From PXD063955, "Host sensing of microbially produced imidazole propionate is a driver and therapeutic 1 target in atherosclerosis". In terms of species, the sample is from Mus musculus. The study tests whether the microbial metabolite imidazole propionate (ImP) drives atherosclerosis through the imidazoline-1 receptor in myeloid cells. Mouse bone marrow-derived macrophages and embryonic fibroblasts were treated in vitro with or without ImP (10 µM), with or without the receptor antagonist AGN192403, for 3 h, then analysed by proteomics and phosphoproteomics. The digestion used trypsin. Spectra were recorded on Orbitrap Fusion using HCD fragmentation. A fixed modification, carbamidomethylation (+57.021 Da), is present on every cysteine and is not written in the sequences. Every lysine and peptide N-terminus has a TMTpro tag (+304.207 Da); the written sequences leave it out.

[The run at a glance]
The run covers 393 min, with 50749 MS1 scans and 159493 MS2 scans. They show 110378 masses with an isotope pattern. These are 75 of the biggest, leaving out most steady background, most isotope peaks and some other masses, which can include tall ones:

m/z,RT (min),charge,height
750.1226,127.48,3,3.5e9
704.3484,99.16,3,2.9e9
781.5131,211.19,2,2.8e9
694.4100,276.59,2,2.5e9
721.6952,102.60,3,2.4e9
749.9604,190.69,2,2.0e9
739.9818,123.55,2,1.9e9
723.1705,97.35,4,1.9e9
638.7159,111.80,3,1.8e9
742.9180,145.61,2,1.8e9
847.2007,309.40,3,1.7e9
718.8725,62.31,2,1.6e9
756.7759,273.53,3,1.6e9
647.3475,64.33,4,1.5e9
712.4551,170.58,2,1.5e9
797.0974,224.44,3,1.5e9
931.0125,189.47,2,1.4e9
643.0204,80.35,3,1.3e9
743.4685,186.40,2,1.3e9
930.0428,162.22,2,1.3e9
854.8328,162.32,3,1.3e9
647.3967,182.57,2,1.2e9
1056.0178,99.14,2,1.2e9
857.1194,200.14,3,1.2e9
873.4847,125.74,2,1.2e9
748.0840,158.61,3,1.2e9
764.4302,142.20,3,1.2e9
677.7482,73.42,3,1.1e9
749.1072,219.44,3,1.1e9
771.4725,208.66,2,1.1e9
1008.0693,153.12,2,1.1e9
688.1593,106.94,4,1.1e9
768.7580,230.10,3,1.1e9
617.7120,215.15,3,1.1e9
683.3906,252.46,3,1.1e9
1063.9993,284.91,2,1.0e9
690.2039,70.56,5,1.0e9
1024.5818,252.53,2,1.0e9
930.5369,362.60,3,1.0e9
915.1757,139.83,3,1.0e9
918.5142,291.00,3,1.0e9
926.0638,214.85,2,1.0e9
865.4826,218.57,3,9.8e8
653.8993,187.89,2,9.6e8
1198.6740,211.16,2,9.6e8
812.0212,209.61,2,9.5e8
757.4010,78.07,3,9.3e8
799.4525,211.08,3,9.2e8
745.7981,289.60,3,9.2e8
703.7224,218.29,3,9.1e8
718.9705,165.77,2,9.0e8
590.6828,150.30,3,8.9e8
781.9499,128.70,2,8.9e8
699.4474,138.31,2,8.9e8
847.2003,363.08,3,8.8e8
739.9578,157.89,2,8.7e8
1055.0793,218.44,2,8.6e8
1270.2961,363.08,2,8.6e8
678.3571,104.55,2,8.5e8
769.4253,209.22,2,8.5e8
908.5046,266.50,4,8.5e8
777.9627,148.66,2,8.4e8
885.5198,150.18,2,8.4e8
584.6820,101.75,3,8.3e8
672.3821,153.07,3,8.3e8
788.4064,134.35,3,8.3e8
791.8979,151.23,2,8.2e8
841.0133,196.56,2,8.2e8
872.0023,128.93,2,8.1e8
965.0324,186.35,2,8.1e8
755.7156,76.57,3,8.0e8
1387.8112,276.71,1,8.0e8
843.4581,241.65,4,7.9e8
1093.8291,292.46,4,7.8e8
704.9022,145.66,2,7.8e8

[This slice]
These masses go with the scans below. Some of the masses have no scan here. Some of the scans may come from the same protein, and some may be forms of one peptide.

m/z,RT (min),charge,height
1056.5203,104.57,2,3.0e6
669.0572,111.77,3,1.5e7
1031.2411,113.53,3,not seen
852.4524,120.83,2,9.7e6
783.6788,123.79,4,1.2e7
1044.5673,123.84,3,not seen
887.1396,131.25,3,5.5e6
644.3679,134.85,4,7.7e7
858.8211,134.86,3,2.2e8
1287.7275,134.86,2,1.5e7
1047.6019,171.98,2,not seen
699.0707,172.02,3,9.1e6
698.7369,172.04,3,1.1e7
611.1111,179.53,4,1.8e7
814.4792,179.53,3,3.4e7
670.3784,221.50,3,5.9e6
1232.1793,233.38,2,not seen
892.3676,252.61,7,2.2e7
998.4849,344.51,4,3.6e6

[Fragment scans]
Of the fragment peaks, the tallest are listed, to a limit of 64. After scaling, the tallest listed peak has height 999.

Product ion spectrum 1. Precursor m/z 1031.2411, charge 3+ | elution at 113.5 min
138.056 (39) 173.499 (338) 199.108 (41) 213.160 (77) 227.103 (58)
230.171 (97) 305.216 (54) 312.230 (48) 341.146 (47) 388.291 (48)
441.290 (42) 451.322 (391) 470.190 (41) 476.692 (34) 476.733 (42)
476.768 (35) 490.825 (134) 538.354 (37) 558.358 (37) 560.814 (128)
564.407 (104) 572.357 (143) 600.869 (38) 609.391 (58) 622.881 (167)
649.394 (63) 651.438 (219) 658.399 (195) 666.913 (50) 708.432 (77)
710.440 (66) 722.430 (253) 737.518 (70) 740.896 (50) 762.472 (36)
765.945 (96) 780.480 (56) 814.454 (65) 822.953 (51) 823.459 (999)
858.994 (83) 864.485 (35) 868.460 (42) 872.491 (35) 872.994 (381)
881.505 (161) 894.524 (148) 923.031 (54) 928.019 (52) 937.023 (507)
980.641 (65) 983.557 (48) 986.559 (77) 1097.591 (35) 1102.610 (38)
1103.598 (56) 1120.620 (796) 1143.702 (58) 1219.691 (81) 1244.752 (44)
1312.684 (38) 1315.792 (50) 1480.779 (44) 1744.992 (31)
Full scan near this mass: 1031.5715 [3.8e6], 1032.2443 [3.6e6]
Matched peaks:
451.322: y1
564.407: y2
651.438: y3
780.480: y4
894.524: y5
1120.620: y7
560.814: y7^2
1219.691: y8
737.518: b1
441.290: b3^2
980.641: b4
490.825: b4^2
1143.702: b5
572.357: b5^2
1244.752: b6
622.881: b6^2
1315.792: b7
658.399: b7^2
722.430: b8^2
765.945: b9^2
823.459: b10^2
1744.992: b11
872.994: b11^2
937.023: b12^2
986.559: b13^2
762.472: y4-H2O
1102.610: y7-H2O
1103.598: y7-NH3
649.394: b7-H2O^2
814.454: b10-H2O^2
864.485: b11-NH3^2
928.019: b12-H2O^2
1312.684: b19-NH3^2
199.108: int(PE-CO)
227.103: int(PE)
341.146: int(PEN)
470.190: int(PENE)
305.216: intact tag
First choice: KGSVYTAQSDVQVPENESIK (firm)

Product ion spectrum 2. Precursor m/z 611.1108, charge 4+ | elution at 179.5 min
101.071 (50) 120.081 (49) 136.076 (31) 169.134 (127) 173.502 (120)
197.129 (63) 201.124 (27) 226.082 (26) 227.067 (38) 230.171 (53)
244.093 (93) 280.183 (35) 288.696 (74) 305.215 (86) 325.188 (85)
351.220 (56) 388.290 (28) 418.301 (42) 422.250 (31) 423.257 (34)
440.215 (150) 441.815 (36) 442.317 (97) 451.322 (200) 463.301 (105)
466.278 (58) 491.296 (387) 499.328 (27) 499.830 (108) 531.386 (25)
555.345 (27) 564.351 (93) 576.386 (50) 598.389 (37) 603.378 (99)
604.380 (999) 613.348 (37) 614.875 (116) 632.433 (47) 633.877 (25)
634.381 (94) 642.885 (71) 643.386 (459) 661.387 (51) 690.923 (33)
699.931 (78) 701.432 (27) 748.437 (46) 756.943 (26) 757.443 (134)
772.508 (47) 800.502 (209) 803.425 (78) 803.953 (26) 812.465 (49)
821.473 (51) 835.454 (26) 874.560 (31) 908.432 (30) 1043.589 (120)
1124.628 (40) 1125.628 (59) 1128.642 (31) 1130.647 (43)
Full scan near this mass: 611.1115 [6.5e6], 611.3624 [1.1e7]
Matched peaks:
451.322: y1
442.317: y2^2
499.830: y3^2
564.351: y4^2
614.875: y5^2
643.386: y6^2
699.931: y7^2
757.443: y8^2
821.473: y9^2
491.296: b1
604.380: b2
701.432: b3
800.502: b4
1043.589: b6
555.345: y4-H2O^2
634.381: y6-H2O^2
690.923: y7-H2O^2
748.437: y8-H2O^2
812.465: y9-H2O^2
463.301: a1
576.386: a2
772.508: a4
169.134: int(PV-CO)
197.129: int(PV)
244.093: int(QD)
325.188: int(PVQ)
440.215: int(PVQD)
101.071: imm Q
305.215: intact tag
First choice: WLPVQDLGTEDKK (firm)

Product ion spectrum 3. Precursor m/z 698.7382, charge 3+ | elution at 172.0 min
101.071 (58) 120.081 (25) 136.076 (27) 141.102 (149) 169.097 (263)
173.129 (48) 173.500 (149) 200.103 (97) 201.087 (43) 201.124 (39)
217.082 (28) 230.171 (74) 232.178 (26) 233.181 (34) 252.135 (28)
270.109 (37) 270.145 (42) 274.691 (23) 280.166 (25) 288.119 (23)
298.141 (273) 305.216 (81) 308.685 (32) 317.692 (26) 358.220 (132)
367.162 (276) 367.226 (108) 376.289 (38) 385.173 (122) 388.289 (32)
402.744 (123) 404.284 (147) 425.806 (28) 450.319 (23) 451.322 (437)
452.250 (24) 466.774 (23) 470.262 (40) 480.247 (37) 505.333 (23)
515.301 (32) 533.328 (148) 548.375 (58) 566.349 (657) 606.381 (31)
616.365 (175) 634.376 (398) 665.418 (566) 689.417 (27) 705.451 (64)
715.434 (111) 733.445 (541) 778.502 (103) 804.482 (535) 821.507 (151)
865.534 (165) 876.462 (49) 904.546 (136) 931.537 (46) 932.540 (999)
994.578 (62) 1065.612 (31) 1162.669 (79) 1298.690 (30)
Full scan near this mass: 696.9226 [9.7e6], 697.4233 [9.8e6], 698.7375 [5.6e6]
Matched peaks:
451.322: y1
566.349: y2
665.418: y3
778.502: y4
865.534: y5
994.578: y6
1065.612: y7
1162.669: y8
404.284: b1
533.328: b2
634.376: b3
733.445: b4
804.482: b5
932.540: b6
616.365: b3-H2O
715.434: b4-H2O
1298.690: b10-H2O
376.289: a1
505.333: a2
606.381: a3
705.451: a4
904.546: a6
141.102: int(PA-CO)
169.097: int(PA)
173.129: int(TV-CO)
200.103: int(AQ)
201.087: int(AE)
201.124: int(TV)
217.082: int(ES)
270.109: int(AES-H2O)
288.119: int(AES)
298.141: int(PAE)
385.173: int(PAES)
101.071: imm Q
305.216: intact tag
First choice: VETVAQPAESLVDK (firm)

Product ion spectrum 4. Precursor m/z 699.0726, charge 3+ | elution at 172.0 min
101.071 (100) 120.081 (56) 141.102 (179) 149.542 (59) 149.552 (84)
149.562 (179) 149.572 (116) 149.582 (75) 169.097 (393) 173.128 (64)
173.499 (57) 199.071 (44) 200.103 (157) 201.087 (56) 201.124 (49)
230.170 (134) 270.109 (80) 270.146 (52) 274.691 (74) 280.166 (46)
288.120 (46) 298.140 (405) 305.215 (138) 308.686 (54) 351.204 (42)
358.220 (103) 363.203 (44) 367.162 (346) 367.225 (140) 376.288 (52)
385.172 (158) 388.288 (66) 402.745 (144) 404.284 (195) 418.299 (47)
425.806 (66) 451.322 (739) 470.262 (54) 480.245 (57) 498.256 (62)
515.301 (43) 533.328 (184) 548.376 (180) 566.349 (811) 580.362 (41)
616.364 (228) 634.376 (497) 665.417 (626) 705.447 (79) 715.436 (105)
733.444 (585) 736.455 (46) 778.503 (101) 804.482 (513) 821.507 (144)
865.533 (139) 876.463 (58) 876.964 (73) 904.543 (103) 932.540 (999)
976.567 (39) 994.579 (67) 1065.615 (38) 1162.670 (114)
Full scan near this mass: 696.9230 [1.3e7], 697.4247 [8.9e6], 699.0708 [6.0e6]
Matched peaks:
451.322: y1
566.349: y2
665.417: y3
778.503: y4
865.533: y5
994.579: y6
1065.615: y7
1162.670: y8
404.284: b1
533.328: b2
634.376: b3
733.444: b4
804.482: b5
932.540: b6
976.567: y6-H2O
616.364: b3-H2O
715.436: b4-H2O
376.288: a1
705.447: a4
904.543: a6
141.102: int(PA-CO)
169.097: int(PA)
173.128: int(TV-CO)
200.103: int(AQ)
201.087: int(AE)
201.124: int(TV)
270.109: int(AES-H2O)
288.120: int(AES)
298.140: int(PAE)
385.172: int(PAES)
498.256: int(PAESL)
101.071: imm Q
305.215: intact tag
First choice: VETVAQPAESLVDK picked at isotope +1 (firm)

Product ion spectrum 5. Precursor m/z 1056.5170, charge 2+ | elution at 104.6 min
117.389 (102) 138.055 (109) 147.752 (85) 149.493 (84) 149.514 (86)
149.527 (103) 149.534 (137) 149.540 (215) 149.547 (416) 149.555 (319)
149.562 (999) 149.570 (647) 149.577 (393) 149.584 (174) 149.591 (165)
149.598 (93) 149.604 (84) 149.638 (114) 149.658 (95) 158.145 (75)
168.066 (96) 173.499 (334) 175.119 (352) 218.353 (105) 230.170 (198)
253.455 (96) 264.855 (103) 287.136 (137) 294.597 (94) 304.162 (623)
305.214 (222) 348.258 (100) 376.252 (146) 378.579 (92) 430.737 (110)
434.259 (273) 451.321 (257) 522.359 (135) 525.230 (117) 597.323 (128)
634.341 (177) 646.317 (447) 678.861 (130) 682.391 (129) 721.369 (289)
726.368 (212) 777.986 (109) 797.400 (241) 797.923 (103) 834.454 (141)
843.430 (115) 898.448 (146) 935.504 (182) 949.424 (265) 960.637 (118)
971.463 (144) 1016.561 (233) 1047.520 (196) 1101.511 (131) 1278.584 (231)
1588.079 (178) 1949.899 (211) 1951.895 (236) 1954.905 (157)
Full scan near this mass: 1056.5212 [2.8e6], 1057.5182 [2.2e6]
Matched peaks:
175.119: y1
304.162: y2
646.317: y5
949.424: y8
1278.584: y11
376.252: b1
634.341: b3
721.369: b4
834.454: b5
935.504: b6
287.136: y2-NH3
1016.561: b7-H2O
348.258: a1
1047.520: precursor-H2O^2
305.214: intact tag
First choice: AEESLTVESTDLNDER (firm)
Probable co-eluting peptide: EYEATLEECCAK, charge 2, m/z 1056.02; its peaks: y1 451.321, y2 522.359, b2 597.323, y3 682.391, b3 726.368, b4 797.400, b5 898.448, y5 971.463

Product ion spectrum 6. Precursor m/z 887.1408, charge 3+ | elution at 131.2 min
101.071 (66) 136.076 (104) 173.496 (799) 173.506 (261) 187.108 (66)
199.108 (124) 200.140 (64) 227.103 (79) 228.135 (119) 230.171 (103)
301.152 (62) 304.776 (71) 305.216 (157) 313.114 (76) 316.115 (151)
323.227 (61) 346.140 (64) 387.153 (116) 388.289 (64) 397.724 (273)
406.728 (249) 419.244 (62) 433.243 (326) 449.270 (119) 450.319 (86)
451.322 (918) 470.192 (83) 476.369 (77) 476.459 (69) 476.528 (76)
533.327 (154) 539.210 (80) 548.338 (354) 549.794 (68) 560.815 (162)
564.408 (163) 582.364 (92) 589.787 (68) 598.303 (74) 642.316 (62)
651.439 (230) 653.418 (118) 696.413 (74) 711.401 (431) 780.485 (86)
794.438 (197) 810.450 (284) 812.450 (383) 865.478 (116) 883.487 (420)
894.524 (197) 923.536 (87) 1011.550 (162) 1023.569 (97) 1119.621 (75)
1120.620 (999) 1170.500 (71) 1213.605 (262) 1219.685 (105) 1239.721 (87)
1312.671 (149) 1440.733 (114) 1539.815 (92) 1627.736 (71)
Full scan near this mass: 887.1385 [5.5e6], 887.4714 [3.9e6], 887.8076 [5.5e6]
Against scan 1, the neutral mass is about 432.30 Da lighter. Recurring here: that scan's y1, y2, y3, y4, y5, y7, y7^2 and y8. Shifted by that mass: scan 1's b4 to 548.338 (b3 here), b5 to 711.401 (b4 here), b6 to 812.450 (b5 here), b7 to 883.487 (b6 here), b11 to 1312.671 (b10 here).
Matched peaks:
451.322: y1
564.408: y2
651.439: y3
780.485: y4
894.524: y5
1023.569: y6
1120.620: y7
560.815: y7^2
1219.685: y8
449.270: b2
548.338: b3
711.401: b4
812.450: b5
883.487: b6
1011.550: b7
1213.605: b9
1312.671: b10
1440.733: b11
1539.815: b12
794.438: b5-H2O
865.478: b6-H2O
187.108: int(SV)
199.108: int(PE-CO)
200.140: int(VQ-CO)
227.103: int(PE)
228.135: int(VQ)
301.152: int(TAQ)
470.192: int(PENE)
101.071: imm Q
136.076: imm Y
305.216: intact tag
First choice: GSVYTAQSDVQVPENESIK (firm)

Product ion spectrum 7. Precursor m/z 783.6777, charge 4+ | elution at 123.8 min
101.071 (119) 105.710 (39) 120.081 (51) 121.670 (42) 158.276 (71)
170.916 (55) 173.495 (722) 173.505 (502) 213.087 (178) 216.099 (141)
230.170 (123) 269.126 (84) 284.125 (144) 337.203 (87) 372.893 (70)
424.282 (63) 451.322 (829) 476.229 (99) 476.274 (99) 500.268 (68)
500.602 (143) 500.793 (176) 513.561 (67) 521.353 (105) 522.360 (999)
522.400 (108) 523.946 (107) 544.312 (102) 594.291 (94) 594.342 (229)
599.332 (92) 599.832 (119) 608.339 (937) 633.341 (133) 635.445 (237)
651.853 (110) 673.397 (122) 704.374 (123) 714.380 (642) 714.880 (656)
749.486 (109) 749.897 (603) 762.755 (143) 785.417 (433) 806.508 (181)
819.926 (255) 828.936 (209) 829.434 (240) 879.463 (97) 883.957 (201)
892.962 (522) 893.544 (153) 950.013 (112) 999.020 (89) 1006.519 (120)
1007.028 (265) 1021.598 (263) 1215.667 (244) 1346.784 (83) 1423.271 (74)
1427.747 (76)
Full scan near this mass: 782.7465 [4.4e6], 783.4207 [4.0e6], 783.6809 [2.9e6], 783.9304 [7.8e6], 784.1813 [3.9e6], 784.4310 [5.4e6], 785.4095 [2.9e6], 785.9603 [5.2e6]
Matched peaks:
451.322: y1
522.360: y2
635.445: y3
749.486: y4
806.508: y5
893.544: y6
1021.598: y8
673.397: b3
337.203: b3^2
500.793: b6^2
544.312: b7^2
1215.667: b8
608.339: b8^2
1427.747: b10
714.380: b10^2
749.897: b11^2
785.417: b12^2
828.936: b13^2
892.962: b14^2
1006.519: b16^2
950.013: y17-H2O^2
599.332: b8-H2O^2
599.832: b8-NH3^2
819.926: b13-H2O^2
883.957: b14-H2O^2
213.087: int(PD)
216.099: int(SQ)
284.125: int(PDA)
101.071: imm Q
714.880: b10^2 13C
829.434: b13^2 13C
1007.028: b16^2 13C
First choice: RPDVVESQPDAASQLNVGASGNLAK (firm)

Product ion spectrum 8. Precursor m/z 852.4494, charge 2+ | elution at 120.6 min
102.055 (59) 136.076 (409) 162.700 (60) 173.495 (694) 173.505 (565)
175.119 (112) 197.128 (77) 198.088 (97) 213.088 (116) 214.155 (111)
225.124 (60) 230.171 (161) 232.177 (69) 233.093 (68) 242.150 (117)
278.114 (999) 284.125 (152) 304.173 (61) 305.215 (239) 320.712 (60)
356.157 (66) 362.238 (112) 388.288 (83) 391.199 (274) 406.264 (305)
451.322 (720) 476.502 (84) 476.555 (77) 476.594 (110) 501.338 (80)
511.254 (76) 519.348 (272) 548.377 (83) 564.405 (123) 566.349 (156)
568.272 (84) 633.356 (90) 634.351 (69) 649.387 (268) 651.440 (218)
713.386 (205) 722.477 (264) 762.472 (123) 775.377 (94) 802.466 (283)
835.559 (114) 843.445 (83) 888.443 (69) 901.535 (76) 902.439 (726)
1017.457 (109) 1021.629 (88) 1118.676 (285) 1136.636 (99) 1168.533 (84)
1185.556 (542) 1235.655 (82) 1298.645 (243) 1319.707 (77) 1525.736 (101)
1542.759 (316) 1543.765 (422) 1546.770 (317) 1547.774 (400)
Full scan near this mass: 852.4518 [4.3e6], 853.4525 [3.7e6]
Matched peaks:
175.119: y1
902.439: y7
1017.457: y8
1185.556: y10
1298.645: y11
406.264: b1
519.348: b2
802.466: b5
901.535: b6
1168.533: y10-NH3
501.338: b2-H2O
843.445: precursor-H2O^2
284.125: int(PAD)
511.254: int(PADVQ)
136.076: imm Y
305.215: intact tag
First choice: TLPADVQSYYSR (firm)

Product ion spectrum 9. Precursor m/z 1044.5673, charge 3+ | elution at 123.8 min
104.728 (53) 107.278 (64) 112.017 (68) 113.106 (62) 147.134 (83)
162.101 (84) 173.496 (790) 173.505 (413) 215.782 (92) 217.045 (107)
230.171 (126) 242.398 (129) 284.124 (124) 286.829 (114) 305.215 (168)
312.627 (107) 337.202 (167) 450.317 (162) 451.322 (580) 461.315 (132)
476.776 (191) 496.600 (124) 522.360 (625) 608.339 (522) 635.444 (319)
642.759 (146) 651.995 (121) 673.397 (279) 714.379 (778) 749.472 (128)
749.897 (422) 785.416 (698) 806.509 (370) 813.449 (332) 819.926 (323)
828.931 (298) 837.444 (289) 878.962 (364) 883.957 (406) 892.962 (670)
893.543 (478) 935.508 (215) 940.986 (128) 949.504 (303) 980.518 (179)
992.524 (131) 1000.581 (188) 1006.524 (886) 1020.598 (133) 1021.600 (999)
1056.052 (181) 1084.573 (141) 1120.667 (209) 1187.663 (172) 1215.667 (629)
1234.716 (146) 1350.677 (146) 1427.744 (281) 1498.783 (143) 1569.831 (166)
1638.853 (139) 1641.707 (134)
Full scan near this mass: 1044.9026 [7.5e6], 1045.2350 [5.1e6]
Same neutral mass as scan 7, in a different charge state and at about the same time. The peaks in common include that scan's b14^2, b16^2, y1, y2, y3, y5, y6 and y8.
Matched peaks:
451.322: y1
522.360: y2
635.444: y3
806.509: y5
893.543: y6
1021.600: y8
1120.667: y9
1234.716: y10
461.315: b1
673.397: b3
337.202: b3^2
1000.581: b6
1215.667: b8
608.339: b8^2
1427.744: b10
714.379: b10^2
1498.783: b11
749.897: b11^2
1569.831: b12
785.416: b12^2
828.931: b13^2
892.962: b14^2
949.504: b15^2
1006.524: b16^2
1056.052: b17^2
1084.573: b18^2
1638.853: b13-H2O
819.926: b13-H2O^2
883.957: b14-H2O^2
940.986: b15-NH3^2
284.124: int(PDA)
305.215: intact tag
First choice: RPDVVESQPDAASQLNVGASGNLAK (firm)

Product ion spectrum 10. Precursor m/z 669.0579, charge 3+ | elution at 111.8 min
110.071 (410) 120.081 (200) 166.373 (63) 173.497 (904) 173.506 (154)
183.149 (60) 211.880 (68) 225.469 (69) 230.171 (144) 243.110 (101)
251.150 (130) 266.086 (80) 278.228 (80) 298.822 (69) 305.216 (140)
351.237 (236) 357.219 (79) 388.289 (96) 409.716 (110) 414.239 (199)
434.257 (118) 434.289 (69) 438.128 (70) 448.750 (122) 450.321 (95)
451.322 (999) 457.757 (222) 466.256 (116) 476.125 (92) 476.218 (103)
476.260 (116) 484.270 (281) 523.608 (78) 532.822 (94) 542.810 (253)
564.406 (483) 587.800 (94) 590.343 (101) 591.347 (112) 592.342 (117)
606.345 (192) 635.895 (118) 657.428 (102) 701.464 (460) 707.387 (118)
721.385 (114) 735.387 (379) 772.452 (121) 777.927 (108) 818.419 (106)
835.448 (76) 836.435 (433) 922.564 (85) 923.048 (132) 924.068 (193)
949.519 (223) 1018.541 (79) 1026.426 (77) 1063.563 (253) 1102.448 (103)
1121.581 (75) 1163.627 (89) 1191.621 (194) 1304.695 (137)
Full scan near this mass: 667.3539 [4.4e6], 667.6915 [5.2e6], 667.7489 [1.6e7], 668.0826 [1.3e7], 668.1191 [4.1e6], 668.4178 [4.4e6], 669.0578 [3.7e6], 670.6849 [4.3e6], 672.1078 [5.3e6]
Matched peaks:
451.322: y1
564.406: y2
701.464: y3
351.237: y3^2
635.895: y8^2
434.257: b1
606.345: b3
735.387: b4
836.435: b5
949.519: b6
1063.563: b7
1191.621: b8
1304.695: b9
721.385: b10^2
777.927: b11^2
818.419: b5-H2O
707.387: a4
1163.627: a8
243.110: int(NQ)
251.150: int(LH)
110.071: imm H
305.216: intact tag
First choice: ETAETLNQLHIK (firm)

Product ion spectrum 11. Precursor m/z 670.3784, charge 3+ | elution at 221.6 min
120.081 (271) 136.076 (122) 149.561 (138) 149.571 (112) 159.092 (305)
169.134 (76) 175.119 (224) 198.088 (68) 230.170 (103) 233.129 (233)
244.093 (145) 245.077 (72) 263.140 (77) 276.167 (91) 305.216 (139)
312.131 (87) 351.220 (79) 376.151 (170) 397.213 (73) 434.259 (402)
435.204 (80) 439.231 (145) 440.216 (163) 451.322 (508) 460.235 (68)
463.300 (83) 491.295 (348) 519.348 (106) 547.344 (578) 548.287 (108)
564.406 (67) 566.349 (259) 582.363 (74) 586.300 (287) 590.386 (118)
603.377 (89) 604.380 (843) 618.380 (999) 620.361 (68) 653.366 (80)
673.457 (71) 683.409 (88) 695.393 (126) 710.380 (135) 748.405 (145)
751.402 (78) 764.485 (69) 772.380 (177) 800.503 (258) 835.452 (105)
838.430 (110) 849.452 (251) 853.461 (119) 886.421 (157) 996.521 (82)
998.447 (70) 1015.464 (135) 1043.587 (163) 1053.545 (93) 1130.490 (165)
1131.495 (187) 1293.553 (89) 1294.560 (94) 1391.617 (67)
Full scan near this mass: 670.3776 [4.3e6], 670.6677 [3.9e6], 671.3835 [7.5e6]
Relative to scan 2, the neutral mass is about 432.30 Da lighter. The peaks in common include scan 2's b1, b2, b4, b6 and y1.
Matched peaks:
451.322: y1
566.349: y2
695.393: y3
853.461: y5
491.295: b1
604.380: b2
800.503: b4
1043.587: b6
835.452: y5-H2O
463.300: a1
440.216: int(PVQD)
159.092: imm W
305.216: intact tag
First choice: WLPVQDLGTEDK (firm)

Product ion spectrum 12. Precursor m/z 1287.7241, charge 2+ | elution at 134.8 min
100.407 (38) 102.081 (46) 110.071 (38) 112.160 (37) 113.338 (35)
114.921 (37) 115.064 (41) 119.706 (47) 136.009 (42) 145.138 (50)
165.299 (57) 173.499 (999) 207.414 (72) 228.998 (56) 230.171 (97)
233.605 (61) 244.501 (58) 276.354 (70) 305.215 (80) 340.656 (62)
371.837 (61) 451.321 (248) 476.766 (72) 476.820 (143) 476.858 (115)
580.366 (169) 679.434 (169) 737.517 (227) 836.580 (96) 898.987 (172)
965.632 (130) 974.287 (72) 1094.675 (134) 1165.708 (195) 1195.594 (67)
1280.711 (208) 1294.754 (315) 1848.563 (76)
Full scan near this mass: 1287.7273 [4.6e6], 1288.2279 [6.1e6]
Matched peaks:
451.321: y1
580.366: y2
679.434: y3
1280.711: y8
737.517: b1
836.580: b2
965.632: b3
1094.675: b4
1165.708: b5
1294.754: b6
898.987: b10^2
305.215: intact tag
First choice: KVEEAEPEEFVVEK (firm)

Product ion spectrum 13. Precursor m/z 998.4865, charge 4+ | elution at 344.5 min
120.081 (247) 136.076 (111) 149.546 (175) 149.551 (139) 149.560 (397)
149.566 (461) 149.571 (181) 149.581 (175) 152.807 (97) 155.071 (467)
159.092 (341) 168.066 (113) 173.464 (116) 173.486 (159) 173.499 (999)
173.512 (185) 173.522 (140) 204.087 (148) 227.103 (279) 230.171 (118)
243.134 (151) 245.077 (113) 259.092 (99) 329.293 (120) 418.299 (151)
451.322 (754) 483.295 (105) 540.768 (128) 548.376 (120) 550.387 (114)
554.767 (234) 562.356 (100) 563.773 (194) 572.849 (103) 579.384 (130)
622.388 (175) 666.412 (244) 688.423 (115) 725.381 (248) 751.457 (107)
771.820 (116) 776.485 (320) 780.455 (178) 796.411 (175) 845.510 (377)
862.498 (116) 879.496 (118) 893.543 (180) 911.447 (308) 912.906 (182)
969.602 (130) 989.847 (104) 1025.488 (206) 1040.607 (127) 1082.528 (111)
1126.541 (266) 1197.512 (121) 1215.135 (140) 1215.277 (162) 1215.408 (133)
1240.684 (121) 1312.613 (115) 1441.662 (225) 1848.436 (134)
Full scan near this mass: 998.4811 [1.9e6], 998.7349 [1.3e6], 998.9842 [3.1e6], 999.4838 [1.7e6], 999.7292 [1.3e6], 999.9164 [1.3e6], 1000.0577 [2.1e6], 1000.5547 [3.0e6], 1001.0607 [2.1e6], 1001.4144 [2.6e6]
Matched peaks:
451.322: y1
579.384: y2
666.412: y3
780.455: y4
893.543: y5
1040.607: y6
1240.684: y8
725.381: b4
796.411: b5
911.447: b6
1025.488: b7
1126.541: b8
1312.613: b9
1441.662: b10
562.356: y2-NH3
120.081: imm F
159.092: imm W
First choice: GFTDADNTWEPEENLDCPELIEAFLNSQK (firm)

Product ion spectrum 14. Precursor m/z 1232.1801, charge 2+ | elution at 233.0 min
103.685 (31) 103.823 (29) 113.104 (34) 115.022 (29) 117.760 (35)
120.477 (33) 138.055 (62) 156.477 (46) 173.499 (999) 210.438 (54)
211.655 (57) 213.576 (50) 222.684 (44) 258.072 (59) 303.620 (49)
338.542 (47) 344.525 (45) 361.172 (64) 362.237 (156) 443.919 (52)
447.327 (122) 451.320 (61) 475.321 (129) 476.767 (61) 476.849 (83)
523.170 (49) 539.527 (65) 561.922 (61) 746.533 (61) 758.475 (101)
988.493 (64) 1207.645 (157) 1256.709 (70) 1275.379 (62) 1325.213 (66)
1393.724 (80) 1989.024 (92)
Matched peaks: none made
First choice: unassigned

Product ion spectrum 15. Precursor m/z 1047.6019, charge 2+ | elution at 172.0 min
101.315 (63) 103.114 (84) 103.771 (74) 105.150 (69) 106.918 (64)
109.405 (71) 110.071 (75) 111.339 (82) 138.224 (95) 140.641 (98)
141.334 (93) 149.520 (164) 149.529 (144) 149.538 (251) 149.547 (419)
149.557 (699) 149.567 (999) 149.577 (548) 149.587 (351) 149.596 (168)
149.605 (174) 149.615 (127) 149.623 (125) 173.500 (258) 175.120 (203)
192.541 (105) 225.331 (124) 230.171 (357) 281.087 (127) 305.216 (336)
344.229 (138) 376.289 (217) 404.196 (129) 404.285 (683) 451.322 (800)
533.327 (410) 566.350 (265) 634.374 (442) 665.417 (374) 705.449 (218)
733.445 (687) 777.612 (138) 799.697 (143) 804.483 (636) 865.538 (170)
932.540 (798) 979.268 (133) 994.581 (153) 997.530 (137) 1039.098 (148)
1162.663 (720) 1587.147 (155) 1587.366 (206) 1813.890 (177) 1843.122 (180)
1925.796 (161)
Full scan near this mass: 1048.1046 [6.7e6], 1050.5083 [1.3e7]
The same neutral mass as scan 3, in a different charge state and at about the same time. The peaks in common include that scan's b5, b6, y1, y2, y3, y5, y6 and y8.
Matched peaks:
451.322: y1
566.350: y2
665.417: y3
865.538: y5
994.581: y6
1162.663: y8
404.285: b1
533.327: b2
634.374: b3
733.445: b4
804.483: b5
932.540: b6
376.289: a1
705.449: a4
1039.098: precursor-NH3^2
305.216: intact tag
First choice: VETVAQPAESLVDK (firm)

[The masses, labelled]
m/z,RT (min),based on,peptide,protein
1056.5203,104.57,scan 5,AEESLTVESTDLNDER,Scaf11
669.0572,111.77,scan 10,ETAETLNQLHIK,Ankrd50
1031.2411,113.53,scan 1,KGSVYTAQSDVQVPENESIK,F11r
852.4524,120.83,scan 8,TLPADVQSYYSR,Scaf11
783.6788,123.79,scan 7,RPDVVESQPDAASQLNVGASGNLAK,Mat2b
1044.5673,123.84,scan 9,RPDVVESQPDAASQLNVGASGNLAK,Mat2b
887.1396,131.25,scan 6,GSVYTAQSDVQVPENESIK,F11r
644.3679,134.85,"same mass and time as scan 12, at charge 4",KVEEAEPEEFVVEK,Cbx3
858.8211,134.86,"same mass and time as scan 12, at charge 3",KVEEAEPEEFVVEK,Cbx3
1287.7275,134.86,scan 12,KVEEAEPEEFVVEK,Cbx3
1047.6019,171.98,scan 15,VETVAQPAESLVDK,Scaf11
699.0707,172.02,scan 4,VETVAQPAESLVDK picked at isotope +1,Scaf11
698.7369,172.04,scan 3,VETVAQPAESLVDK,Scaf11
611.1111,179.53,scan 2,WLPVQDLGTEDKK,Spcs1
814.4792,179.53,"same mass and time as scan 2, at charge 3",WLPVQDLGTEDKK,Spcs1
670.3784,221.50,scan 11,WLPVQDLGTEDK,Spcs1
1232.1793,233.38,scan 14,unknown,-
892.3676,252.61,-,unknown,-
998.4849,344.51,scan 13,GFTDADNTWEPEENLDCPELIEAFLNSQK,a variant or close relative of Cbx3

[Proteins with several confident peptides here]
- Scans 1 and 6: 2 peptides of Junctional adhesion molecule A (F11r, O88792). These scans cover residues 27-46 of its 300 residues.
- Scans 2 and 11: 2 peptides of Signal peptidase complex subunit 1 (Spcs1, Q9D958). These scans cover residues 136-148 of its 161 residues.
- Scans 3, 4, 5, 8 and 15: 3 peptides of SR-related CTD-associated factor 11 (Scaf11, E9PZM7). These scans cover residues 569-584, 795-808 and 1170-1181 of its 1456 residues.
- Scans 12 and 13: 2 peptides of Chromobox protein homolog 3 (Cbx3, P23198) or of its close relatives.